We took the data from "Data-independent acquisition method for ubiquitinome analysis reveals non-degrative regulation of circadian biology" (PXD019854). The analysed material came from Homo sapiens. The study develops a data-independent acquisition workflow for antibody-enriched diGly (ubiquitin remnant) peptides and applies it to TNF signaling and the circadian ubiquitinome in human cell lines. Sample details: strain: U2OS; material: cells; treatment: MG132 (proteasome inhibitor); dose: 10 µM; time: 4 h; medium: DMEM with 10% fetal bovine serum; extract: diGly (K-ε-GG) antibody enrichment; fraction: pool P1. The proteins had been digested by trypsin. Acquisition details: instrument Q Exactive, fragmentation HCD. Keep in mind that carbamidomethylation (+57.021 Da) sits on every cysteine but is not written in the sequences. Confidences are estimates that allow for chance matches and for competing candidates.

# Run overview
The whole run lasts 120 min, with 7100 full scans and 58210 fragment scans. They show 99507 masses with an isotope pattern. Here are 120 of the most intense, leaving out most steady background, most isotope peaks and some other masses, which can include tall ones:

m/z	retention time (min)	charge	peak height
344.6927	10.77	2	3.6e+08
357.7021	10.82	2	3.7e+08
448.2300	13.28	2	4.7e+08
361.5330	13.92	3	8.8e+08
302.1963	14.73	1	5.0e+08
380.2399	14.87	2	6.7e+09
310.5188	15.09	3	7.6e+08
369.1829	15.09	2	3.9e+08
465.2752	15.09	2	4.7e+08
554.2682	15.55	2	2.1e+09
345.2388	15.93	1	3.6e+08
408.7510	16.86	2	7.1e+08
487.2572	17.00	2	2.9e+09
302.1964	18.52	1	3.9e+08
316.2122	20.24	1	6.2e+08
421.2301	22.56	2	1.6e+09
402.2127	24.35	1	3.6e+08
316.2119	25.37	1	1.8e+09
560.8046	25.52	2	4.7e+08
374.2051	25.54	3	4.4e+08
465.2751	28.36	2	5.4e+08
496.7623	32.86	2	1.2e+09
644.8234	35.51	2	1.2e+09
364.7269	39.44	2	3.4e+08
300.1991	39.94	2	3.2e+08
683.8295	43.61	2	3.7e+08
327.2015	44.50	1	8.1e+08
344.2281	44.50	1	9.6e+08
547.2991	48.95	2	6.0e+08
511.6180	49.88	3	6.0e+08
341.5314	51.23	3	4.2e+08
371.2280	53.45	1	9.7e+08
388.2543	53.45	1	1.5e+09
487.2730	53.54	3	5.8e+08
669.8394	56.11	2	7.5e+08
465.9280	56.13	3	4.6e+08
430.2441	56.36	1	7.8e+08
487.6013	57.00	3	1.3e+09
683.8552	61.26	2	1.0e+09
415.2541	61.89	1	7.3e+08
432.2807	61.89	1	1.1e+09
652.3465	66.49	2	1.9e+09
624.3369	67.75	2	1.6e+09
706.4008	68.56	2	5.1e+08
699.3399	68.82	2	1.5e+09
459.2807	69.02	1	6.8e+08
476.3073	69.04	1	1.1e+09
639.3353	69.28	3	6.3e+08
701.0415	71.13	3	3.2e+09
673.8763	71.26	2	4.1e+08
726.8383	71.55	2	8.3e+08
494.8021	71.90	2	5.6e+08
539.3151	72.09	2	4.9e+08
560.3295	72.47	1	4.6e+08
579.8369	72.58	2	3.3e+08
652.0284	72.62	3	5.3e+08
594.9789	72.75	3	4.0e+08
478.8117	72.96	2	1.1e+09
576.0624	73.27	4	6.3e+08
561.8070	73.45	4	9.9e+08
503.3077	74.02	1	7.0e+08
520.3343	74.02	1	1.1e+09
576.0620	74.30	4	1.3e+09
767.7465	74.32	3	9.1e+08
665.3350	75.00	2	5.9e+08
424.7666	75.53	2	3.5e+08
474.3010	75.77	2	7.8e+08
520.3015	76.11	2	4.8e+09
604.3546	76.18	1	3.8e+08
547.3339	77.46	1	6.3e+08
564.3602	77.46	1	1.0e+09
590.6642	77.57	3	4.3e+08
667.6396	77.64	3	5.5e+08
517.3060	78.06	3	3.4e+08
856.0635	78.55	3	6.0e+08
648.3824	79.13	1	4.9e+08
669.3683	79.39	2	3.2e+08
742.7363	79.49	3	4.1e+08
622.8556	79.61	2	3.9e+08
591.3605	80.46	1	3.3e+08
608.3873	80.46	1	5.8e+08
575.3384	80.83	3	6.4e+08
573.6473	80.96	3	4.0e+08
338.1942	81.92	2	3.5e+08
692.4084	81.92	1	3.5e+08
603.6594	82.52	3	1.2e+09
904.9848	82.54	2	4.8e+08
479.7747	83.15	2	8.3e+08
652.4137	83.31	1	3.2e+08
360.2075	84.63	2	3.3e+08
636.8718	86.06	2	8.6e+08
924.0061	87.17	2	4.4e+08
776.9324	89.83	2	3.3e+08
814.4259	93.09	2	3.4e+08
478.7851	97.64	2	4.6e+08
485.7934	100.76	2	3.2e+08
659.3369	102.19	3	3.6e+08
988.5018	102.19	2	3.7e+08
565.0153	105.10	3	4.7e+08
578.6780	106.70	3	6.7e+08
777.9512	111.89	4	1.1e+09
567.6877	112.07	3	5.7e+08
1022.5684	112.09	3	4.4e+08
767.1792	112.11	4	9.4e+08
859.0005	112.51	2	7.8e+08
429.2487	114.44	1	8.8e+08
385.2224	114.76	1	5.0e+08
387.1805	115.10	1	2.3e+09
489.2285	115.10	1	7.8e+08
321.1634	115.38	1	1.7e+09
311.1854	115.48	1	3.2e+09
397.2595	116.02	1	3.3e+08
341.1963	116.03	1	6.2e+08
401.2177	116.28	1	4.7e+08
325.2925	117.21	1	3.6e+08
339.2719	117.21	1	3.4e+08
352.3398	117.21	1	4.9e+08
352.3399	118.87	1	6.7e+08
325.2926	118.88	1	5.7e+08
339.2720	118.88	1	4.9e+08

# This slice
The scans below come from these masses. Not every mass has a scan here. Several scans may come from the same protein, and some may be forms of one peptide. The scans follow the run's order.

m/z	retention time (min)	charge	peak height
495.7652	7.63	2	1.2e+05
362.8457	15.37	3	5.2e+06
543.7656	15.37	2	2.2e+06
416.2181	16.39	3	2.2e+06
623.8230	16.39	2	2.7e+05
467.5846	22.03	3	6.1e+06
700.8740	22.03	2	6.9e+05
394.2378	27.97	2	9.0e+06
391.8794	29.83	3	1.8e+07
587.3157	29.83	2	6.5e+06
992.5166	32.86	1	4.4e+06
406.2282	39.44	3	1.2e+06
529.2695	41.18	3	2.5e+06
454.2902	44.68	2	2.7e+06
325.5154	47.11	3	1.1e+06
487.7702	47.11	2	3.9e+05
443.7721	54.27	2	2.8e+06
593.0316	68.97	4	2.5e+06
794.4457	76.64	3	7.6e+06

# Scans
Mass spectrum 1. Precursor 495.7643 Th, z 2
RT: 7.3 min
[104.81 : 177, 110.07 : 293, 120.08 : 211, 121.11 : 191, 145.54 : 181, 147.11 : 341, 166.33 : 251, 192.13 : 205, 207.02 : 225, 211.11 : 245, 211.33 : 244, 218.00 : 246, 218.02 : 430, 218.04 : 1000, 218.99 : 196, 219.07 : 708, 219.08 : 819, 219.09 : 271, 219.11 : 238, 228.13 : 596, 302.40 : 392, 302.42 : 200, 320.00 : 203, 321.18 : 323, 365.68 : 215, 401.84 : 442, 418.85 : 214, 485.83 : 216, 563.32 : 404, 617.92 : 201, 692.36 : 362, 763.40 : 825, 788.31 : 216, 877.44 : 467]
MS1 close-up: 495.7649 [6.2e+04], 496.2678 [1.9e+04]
Interpreted peaks:
ion	m/z
y1	147.11
b2-NH3	211.11
b2	228.13
y3	321.18
y4	563.32
y5	692.36
y6	763.40
y7	877.44
Plausible peptides:
1. INAEK(gg)SSK | high

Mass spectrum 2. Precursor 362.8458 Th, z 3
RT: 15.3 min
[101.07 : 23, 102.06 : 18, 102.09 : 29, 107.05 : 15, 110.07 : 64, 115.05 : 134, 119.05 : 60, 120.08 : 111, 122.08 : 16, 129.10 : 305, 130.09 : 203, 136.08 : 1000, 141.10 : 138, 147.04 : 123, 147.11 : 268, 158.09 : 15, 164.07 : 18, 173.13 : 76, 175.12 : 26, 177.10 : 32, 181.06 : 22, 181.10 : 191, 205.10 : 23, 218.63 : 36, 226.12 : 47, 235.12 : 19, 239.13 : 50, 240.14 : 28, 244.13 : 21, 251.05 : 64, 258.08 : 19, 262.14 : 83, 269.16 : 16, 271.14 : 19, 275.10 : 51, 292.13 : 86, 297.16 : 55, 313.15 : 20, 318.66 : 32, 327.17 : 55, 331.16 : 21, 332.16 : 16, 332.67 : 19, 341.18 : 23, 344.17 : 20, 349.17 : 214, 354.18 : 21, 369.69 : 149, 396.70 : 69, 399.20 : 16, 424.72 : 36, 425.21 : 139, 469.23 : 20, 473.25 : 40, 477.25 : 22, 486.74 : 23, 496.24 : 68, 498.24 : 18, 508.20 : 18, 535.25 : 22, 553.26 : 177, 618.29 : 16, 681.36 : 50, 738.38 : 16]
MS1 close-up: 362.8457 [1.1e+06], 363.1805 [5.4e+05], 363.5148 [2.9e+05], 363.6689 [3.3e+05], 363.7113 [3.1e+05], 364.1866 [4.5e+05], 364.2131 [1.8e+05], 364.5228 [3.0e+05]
Interpreted peaks:
ion	m/z
imm Q	101.07
imm F	120.08
y1-H2O	129.10
y1-NH3	130.09
imm Y	136.08
y1	147.11
internal GF-CO	177.10
internal GF	205.10
y2-H2O	244.13
y2	262.14
b2-NH3	275.10
b2	292.13
y3-H2O	331.16
y3	349.17
y4	496.24
y5-H2O	535.25
y5	553.26
Plausible peptides:
1. YQK(gg)GFSDK | high

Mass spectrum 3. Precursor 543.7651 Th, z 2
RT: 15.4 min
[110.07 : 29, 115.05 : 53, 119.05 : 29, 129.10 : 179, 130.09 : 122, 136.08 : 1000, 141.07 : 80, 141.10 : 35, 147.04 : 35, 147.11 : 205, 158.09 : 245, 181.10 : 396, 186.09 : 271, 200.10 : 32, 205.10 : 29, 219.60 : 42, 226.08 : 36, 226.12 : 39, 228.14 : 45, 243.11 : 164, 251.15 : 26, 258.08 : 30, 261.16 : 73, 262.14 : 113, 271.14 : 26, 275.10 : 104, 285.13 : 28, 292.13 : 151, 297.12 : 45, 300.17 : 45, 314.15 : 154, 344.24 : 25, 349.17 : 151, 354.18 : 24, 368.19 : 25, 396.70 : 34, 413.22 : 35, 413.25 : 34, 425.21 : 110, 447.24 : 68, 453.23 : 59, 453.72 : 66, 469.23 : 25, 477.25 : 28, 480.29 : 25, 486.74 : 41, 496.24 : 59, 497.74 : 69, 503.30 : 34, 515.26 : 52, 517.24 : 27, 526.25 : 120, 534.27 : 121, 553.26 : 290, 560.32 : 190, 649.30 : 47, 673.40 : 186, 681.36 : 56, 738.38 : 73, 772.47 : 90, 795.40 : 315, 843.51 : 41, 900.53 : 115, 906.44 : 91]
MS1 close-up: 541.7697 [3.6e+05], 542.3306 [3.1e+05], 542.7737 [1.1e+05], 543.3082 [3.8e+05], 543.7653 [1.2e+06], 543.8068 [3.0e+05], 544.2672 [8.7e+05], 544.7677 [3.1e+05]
The same neutral mass as scan 2, at another charge and at about the same time. Shared peaks include that scan's b2, y1, y2, y3, y4 and y5.
Interpreted peaks:
ion	m/z
y1-H2O	129.10
y1-NH3	130.09
imm Y	136.08
y1	147.11
internal GF	205.10
y2	262.14
b2-NH3	275.10
b2	292.13
internal K(gg)G	300.17
y3	349.17
internal K(gg)GF	447.24
y7-H2O^2	453.23
y7-NH3^2	453.72
y4	496.24
b3-NH3	517.24
b3	534.27
y5	553.26
y6	795.40
y7-NH3	906.44
Plausible peptides:
1. YQK(gg)GFSDK | high

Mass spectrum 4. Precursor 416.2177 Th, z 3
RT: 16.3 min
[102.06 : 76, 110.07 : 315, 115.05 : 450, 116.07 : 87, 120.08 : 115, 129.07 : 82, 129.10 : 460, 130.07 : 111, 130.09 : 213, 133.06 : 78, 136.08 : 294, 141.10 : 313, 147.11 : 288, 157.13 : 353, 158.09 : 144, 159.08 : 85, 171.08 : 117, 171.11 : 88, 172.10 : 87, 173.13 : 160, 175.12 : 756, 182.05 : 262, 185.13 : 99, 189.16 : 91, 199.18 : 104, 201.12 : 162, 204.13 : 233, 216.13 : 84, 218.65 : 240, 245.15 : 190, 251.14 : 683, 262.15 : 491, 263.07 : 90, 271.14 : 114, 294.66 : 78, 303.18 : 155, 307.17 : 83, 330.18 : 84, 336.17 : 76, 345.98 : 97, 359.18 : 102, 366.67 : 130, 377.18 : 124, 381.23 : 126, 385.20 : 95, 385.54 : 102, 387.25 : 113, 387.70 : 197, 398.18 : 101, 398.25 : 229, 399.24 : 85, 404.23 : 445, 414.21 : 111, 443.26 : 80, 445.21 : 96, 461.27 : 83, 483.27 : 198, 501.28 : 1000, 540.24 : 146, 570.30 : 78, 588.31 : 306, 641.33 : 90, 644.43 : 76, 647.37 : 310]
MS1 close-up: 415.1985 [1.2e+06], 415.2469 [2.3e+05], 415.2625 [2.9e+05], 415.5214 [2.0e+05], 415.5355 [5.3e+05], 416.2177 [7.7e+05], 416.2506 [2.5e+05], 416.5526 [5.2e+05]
Interpreted peaks:
ion	m/z
y1-NH3	158.09
y1	175.12
y4^2	251.14
y5^2	294.66
y2	303.18
b2	330.18
y3	404.23
b3	445.21
y4-H2O	483.27
y4	501.28
y5-H2O	570.30
y5	588.31
b5-H2O	641.33
Plausible peptides:
1. SK(gg)DLTSPTQR | high

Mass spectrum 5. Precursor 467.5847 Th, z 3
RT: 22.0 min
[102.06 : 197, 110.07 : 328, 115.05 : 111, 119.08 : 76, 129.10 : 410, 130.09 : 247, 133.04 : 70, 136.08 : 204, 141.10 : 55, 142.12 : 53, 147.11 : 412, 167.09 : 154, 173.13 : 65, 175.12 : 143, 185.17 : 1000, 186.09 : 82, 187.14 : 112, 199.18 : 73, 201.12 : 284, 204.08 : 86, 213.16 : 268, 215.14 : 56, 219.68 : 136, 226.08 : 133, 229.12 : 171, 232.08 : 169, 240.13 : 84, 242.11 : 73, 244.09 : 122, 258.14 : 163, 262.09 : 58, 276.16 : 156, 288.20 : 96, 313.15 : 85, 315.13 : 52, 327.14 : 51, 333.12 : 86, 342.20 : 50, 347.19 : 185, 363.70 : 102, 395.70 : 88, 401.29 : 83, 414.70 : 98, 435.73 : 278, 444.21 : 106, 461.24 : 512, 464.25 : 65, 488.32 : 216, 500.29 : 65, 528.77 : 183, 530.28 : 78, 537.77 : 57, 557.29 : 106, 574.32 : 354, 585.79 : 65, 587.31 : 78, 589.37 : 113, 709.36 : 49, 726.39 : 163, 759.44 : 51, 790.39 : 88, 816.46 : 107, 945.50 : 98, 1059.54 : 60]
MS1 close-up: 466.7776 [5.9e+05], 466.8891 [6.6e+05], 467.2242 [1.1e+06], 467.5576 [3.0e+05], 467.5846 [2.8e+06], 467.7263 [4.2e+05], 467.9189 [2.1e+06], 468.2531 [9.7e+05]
Interpreted peaks:
ion	m/z
imm E	102.06
y1-H2O	129.10
y1-NH3	130.09
y1	147.11
a2	185.17
internal NA	186.09
internal VE-CO	201.12
b2	213.16
internal EN-H2O	226.08
internal VE	229.12
internal EN	244.09
y2-H2O	258.14
y2	276.16
internal NAE	315.13
b3	342.20
y3	347.19
y4-NH3	444.21
y4	461.24
y7-H2O^2	464.25
y8^2	530.28
y5	574.32
y9-H2O^2	585.79
y6	816.46
y7	945.50
y8	1059.54
Plausible peptides:
1. IVENEK(gg)INAEK | high

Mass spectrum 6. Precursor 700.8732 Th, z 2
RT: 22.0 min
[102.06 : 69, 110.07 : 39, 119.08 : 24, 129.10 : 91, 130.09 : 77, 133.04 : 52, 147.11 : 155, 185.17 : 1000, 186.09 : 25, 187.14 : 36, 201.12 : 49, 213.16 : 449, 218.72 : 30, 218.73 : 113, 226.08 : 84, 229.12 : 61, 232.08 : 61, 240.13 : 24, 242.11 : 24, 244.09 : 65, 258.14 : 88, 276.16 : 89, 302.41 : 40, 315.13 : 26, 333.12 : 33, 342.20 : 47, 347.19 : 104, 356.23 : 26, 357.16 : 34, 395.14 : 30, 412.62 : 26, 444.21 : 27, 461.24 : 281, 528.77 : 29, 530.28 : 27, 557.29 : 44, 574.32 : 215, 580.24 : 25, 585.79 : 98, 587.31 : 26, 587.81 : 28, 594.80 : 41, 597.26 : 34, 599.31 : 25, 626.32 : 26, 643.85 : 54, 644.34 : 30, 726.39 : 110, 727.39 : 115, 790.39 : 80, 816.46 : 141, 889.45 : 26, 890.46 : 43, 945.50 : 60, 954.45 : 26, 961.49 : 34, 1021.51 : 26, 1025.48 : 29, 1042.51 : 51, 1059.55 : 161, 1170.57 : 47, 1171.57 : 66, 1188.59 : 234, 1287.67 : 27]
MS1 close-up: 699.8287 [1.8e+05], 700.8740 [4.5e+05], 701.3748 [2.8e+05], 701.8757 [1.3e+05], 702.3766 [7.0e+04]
Same neutral mass as scan 5, in a different charge state and at about the same time. The peaks in common include scan 5's y2, y3, y4, y5, y6, y7, y8 and y8^2.
Interpreted peaks:
ion	m/z
imm E	102.06
y1-H2O	129.10
y1-NH3	130.09
y1	147.11
a2	185.17
internal NA	186.09
internal VE-CO	201.12
b2	213.16
internal EN-H2O	226.08
internal VE	229.12
internal EN	244.09
y2-H2O	258.14
y2	276.16
internal NAE	315.13
b3	342.20
y3	347.19
internal K(gg)I	356.23
y4-NH3	444.21
y4	461.24
y8^2	530.28
y5	574.32
y9-H2O^2	585.79
y9^2	594.80
internal NEK(gg)I	599.31
y10^2	644.34
y6	816.46
y7	945.50
y8-NH3	1042.51
y8	1059.55
y9-H2O	1170.57
y9-NH3	1171.57
y9	1188.59
Plausible peptides:
1. IVENEK(gg)INAEK | high

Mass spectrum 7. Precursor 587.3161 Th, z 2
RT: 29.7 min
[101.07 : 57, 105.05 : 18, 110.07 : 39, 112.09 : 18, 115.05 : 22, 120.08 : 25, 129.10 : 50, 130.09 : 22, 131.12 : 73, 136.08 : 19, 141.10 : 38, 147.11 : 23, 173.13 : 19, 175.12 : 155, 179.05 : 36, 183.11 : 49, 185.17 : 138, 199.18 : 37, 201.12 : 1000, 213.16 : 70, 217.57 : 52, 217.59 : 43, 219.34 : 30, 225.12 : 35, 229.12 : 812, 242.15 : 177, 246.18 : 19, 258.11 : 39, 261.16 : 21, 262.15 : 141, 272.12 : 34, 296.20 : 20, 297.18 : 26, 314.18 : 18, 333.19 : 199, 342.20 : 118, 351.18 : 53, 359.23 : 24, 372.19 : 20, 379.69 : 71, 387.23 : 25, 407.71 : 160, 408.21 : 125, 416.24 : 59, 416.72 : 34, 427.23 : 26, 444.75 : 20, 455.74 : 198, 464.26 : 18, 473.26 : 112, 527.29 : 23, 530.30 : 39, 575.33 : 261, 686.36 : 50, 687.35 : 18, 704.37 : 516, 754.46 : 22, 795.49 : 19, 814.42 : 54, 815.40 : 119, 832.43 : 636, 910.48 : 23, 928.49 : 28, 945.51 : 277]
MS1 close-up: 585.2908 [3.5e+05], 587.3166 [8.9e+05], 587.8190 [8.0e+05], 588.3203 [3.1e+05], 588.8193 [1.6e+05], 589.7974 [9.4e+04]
Interpreted peaks:
ion	m/z
imm Q	101.07
imm R-NH3	112.09
y1	175.12
a2	201.12
b2	229.12
internal LQ	242.15
internal QE	258.11
y2	262.15
internal K(gg)A	314.18
y3	333.19
b3	342.20
internal EK(gg)	372.19
y6-H2O^2	407.71
y6-NH3^2	408.21
y6^2	416.72
y7-H2O^2	464.26
y7^2	473.26
y4	575.33
y5-H2O	686.36
y5	704.37
y6-H2O	814.42
y6-NH3	815.40
y6	832.43
y7-NH3	928.49
y7	945.51
Plausible peptides:
1. DLLQEK(gg)ASR | high

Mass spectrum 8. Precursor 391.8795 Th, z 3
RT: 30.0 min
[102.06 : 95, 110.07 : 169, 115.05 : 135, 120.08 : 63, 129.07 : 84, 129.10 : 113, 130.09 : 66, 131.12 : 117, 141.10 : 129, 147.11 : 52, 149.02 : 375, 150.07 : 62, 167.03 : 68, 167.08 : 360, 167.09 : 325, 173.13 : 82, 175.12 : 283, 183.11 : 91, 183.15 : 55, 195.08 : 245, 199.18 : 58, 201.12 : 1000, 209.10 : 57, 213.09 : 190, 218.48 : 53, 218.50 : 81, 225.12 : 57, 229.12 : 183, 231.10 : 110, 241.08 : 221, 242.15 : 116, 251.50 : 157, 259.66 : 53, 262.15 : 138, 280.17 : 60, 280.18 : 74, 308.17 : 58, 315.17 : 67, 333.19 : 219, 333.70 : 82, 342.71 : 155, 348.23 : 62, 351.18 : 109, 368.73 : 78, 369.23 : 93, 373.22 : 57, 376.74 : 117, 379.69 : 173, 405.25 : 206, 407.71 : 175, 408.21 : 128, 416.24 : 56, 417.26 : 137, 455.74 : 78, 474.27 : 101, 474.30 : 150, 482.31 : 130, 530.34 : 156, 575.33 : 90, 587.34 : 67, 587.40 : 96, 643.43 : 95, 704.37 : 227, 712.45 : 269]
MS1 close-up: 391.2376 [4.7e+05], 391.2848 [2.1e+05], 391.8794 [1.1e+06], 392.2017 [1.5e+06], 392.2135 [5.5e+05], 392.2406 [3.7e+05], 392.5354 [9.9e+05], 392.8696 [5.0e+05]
The same neutral mass as scan 7, at another charge and at about the same time. Shared peaks include scan 7's b2, y1, y2, y3, y4 and y5.
Interpreted peaks:
ion	m/z
imm E	102.06
y1	175.12
a2	201.12
b2	229.12
y2	262.15
y3	333.19
y6-H2O^2	407.71
y6-NH3^2	408.21
y4	575.33
y5	704.37
Plausible peptides:
1. DLLQEK(gg)ASR | high

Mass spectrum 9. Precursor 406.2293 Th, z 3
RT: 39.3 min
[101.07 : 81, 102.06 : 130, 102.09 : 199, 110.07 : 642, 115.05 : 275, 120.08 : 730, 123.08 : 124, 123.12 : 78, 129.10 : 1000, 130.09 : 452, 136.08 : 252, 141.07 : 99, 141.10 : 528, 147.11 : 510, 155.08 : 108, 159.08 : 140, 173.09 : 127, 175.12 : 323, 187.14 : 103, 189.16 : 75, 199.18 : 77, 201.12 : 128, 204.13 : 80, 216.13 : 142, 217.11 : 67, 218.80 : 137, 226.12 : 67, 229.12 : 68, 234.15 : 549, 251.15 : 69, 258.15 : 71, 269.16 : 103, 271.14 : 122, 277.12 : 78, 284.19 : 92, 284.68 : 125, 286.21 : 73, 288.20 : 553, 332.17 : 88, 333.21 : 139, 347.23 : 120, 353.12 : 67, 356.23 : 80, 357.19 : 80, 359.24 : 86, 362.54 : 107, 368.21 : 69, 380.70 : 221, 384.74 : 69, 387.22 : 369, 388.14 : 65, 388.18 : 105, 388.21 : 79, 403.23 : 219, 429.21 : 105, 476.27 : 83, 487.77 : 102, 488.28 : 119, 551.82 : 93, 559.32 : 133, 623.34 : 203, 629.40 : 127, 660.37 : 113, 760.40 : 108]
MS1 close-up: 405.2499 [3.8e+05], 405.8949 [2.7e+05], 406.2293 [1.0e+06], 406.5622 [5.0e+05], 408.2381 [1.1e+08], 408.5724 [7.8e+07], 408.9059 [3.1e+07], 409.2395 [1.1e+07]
Interpreted peaks:
ion	m/z
imm E	102.06
imm H	110.07
imm F	120.08
y1-H2O	129.10
y1-NH3	130.09
y1	147.11
y2-H2O	216.13
y2	234.15
y3	347.23
y6^2	380.70
y4	476.27
y8^2	487.77
y5	623.34
y6	760.40
Plausible peptides:
1. K(gg)TLHFEISK | high

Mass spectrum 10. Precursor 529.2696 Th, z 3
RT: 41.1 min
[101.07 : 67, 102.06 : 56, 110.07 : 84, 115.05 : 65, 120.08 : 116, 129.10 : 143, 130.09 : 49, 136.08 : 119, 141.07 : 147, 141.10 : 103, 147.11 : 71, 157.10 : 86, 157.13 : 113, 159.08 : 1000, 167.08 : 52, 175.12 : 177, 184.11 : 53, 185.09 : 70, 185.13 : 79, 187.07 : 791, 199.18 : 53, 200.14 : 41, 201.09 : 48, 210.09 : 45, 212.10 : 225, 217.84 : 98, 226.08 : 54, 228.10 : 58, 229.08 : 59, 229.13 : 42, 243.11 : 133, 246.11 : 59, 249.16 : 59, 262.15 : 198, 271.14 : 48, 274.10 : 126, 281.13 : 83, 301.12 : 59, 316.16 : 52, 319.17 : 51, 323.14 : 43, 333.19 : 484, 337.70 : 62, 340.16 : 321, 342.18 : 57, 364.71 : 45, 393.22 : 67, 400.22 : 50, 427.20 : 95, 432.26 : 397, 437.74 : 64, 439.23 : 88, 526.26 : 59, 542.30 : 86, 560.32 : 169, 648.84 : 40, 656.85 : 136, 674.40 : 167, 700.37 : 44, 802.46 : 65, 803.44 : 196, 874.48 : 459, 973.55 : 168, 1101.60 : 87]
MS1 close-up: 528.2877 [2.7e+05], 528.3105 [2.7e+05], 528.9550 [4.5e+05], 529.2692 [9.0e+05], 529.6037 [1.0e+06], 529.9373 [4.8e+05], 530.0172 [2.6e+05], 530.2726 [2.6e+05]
Interpreted peaks:
ion	m/z
imm Q	101.07
imm E	102.06
internal SP-CO	157.10
a2	159.08
internal SP-H2O	167.08
y1	175.12
internal PN-CO	184.11
internal SP	185.09
b2	187.07
internal AE	201.09
internal PN	212.10
internal NQ	243.11
a3	246.11
y2	262.15
b3	274.10
y3-NH3	316.16
y3	333.19
y5^2	337.70
internal PNQ	340.16
internal NQV	342.18
y6-H2O^2	393.22
internal SPNQ	427.20
y4	432.26
y7^2	437.74
internal PNQV	439.23
y9-H2O^2	542.30
y11^2	656.85
y5	674.40
y12^2	700.37
y6	803.44
y7	874.48
y8	973.55
y9	1101.60
Plausible peptides:
1. DASPNQVAEK(gg)VASR | high

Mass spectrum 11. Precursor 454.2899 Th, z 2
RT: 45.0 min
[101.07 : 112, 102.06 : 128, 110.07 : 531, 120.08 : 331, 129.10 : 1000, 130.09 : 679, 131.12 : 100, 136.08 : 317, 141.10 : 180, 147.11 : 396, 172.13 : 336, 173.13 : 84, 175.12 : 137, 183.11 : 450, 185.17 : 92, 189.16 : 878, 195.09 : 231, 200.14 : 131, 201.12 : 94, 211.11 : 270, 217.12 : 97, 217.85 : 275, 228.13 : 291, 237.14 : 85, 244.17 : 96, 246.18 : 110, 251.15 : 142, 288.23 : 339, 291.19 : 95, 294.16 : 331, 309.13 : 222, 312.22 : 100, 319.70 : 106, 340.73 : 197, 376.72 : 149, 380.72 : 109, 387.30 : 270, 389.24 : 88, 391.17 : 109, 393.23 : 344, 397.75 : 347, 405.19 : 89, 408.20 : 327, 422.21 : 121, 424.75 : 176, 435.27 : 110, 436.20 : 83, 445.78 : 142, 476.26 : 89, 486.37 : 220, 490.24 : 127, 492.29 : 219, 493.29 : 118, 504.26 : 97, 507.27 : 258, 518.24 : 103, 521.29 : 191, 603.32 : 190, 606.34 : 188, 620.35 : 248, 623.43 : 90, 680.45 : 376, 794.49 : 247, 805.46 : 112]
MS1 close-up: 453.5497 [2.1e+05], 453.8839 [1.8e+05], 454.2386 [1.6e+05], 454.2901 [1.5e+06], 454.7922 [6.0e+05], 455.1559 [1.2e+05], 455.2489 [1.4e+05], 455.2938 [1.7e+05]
Interpreted peaks: none
Plausible peptides: no confident match

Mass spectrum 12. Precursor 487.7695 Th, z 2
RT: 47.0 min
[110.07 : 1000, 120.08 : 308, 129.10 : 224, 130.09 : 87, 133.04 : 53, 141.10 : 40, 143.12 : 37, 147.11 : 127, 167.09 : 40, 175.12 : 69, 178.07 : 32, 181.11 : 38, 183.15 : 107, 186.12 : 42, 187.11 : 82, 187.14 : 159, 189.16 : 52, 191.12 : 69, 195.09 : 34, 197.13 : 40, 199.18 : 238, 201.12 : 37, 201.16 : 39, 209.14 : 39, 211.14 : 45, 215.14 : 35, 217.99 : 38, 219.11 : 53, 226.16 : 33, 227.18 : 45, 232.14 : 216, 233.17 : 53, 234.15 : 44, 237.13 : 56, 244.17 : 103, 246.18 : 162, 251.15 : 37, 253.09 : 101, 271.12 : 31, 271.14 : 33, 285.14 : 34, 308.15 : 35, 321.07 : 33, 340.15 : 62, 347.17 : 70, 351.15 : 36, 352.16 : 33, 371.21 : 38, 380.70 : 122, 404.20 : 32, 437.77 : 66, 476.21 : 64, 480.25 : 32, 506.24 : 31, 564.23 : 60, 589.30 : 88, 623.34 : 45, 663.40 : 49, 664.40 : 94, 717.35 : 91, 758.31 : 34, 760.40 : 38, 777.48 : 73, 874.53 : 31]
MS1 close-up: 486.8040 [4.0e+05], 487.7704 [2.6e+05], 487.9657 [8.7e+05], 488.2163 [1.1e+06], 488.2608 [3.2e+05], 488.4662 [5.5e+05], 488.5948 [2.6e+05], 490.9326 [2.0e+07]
Compared with scan 9, the neutral mass is about 242.14 Da lighter. Recurring here: scan 9's y1, y2, y5, y6 and y6^2.
Interpreted peaks:
ion	m/z
imm H	110.07
imm F	120.08
y1-H2O	129.10
y1-NH3	130.09
y1	147.11
a2	187.14
b2-H2O	197.13
b2	215.14
y2	234.15
y6^2	380.70
y5	623.34
y6	760.40
Plausible peptides:
1. TLHFEISK | high
Another precursor seems to contribute: HDVM(ox)AHVHTFGHCCPK, 4+, precursor 487.97. Ions: y2 244.17, b2 253.09, b3 352.16, y3 404.20, y4 564.23, y6 758.31

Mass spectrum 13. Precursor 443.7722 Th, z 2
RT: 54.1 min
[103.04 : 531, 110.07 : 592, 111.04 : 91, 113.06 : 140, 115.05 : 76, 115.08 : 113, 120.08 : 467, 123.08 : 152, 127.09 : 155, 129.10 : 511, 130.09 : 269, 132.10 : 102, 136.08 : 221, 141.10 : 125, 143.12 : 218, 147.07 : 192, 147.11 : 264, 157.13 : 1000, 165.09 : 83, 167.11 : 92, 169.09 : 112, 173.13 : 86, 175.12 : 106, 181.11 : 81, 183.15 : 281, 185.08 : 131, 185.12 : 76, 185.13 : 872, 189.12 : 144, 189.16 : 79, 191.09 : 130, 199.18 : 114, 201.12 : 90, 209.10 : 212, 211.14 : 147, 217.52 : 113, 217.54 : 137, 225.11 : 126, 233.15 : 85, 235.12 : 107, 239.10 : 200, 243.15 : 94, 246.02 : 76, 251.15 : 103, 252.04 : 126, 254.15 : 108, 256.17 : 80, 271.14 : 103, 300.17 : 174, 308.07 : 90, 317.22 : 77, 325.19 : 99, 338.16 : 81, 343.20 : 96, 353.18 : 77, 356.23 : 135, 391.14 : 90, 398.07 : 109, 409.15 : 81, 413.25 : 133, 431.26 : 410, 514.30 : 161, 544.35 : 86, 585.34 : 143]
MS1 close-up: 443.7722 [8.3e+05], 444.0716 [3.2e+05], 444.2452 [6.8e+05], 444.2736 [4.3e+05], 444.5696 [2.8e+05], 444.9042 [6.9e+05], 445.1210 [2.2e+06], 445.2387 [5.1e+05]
Interpreted peaks:
ion	m/z
y1	132.10
a2	157.13
b2	185.13
y2	189.12
b3	256.17
b4-H2O	325.19
b4	343.20
y3-H2O	413.25
y3	431.26
internal ASLK(gg)	514.30
y4	544.35
Plausible peptides:
1. IAASLK(gg)GI | high

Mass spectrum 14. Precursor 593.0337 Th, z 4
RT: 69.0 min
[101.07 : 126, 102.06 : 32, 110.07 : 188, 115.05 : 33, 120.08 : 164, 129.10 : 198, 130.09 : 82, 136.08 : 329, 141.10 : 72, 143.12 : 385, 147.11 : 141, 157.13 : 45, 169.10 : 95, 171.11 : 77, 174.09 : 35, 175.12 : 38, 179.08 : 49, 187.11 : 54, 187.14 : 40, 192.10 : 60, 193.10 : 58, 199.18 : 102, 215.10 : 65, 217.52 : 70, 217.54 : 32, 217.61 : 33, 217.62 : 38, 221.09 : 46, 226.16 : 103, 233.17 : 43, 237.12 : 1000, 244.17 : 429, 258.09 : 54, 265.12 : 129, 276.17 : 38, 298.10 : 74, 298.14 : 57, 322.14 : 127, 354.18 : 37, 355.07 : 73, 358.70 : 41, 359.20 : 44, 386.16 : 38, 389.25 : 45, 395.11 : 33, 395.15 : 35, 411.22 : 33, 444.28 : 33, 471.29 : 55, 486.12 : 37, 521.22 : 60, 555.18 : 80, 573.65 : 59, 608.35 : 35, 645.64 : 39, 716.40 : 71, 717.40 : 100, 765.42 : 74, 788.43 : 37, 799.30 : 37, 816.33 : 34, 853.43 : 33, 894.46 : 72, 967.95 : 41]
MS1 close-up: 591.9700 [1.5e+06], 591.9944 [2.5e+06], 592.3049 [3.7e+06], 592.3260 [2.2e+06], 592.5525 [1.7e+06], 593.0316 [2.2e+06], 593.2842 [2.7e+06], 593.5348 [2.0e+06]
Interpreted peaks:
ion	m/z
imm E	102.06
imm H	110.07
imm F	120.08
y1-H2O	129.10
y1-NH3	130.09
imm Y	136.08
internal GL-CO	143.12
y1	147.11
internal GL	171.11
internal YG-CO	193.10
internal YG	221.09
y2-H2O	226.16
a2	237.12
y2	244.17
internal PC	258.09
b2	265.12
internal CH	298.10
b3	322.14
internal PCH	395.15
y4	444.28
internal PCHC	555.18
y15^3	645.64
y7	765.42
internal PCHCPF	799.30
y8	894.46
y15^2	967.95
Plausible peptides:
1. TYGLPCHCPFK(gg)EGTYSLPK | fairly high

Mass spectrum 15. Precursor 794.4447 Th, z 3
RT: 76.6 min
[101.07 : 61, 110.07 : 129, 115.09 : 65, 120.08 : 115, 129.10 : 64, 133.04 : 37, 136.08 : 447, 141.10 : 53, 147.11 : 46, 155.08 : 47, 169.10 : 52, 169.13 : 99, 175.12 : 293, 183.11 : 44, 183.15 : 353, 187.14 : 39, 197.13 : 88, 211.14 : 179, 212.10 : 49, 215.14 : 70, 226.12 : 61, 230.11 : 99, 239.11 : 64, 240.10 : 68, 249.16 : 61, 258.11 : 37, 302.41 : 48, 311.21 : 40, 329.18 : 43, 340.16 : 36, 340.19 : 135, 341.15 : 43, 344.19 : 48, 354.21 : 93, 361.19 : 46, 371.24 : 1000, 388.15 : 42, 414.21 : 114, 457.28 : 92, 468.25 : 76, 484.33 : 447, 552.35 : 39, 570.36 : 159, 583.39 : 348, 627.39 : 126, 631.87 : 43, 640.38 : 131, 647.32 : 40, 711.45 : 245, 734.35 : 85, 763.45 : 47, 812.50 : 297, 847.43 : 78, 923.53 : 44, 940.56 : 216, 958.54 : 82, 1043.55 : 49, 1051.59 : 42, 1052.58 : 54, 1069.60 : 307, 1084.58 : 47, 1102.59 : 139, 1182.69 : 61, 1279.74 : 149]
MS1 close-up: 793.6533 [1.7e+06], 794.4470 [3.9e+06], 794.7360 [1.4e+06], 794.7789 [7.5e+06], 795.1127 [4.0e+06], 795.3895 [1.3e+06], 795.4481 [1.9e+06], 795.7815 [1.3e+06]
Interpreted peaks:
ion	m/z
imm Q	101.07
imm Y	136.08
internal PA-CO	141.10
internal GP	155.08
internal PA	169.10
internal PV-CO	169.13
y1	175.12
internal PI-CO	183.15
internal TL-CO	187.14
internal PV	197.13
internal PI	211.14
internal QT-H2O	212.10
internal TL	215.14
internal GPA	226.12
internal QT	230.11
internal EQ-H2O	240.10
internal EQ	258.11
internal TQV	329.18
internal PIE	340.19
b2	344.19
y3-NH3	354.21
y3	371.24
b3	457.28
internal PIEQ	468.25
y4	484.33
b4-H2O	552.35
b4	570.36
y5	583.39
b5	627.39
y11^2	640.38
y6	711.45
y7	812.50
y8-NH3	923.53
y8	940.56
b8	958.54
y9-H2O	1051.59
y9-NH3	1052.58
y9	1069.60
b10-H2O	1084.58
b10	1102.59
y10	1182.69
y11	1279.74
Plausible peptides:
1. K(gg)TLLGPAYGSPIEQTQVLPVR | high

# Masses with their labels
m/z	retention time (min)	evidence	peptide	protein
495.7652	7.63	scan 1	INAEK(gg)SSK	DPY30
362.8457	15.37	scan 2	YQK(gg)GFSDK	EBNA1BP2
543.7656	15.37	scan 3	YQK(gg)GFSDK	EBNA1BP2
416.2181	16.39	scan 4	SK(gg)DLTSPTQR	TGFB2
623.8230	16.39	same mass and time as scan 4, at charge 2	SK(gg)DLTSPTQR	TGFB2
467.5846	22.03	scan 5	IVENEK(gg)INAEK	DPY30
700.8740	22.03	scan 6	IVENEK(gg)INAEK	DPY30
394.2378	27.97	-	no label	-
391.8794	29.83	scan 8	DLLQEK(gg)ASR	TGFB2
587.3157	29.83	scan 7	DLLQEK(gg)ASR	TGFB2
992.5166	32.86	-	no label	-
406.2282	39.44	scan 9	K(gg)TLHFEISK	INHBA
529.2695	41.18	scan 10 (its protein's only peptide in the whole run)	DASPNQVAEK(gg)VASR	EMC8 (rests on one peptide)
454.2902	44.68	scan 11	no label	-
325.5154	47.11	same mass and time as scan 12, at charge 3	TLHFEISK	INHBA
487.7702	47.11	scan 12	TLHFEISK	INHBA
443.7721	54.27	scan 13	IAASLK(gg)GI	GM2A
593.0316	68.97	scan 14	TYGLPCHCPFK(gg)EGTYSLPK	GM2A
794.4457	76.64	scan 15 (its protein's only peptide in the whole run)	K(gg)TLLGPAYGSPIEQTQVLPVR	CFAP251 (rests on one peptide)

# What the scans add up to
- Scans 1, 5 and 6: 2 peptides of Protein dpy-30 homolog (DPY30, Q9C005). These scans cover residues 30-43 of its 99 residues.
- Scans 4, 7 and 8: 2 peptides of Transforming growth factor beta-2 proprotein (TGFB2, P61812). These scans cover residues 76-84 and 174-183 of its 414 residues.
- Scans 9 and 12: 2 peptides of Inhibin beta A chain (INHBA, P08476). These scans cover residues 134-142 of its 426 residues.
- Scans 13 and 14: 2 peptides of Ganglioside GM2 activator (GM2A, P17900). These scans cover residues 131-149 and 186-193 of its 193 residues.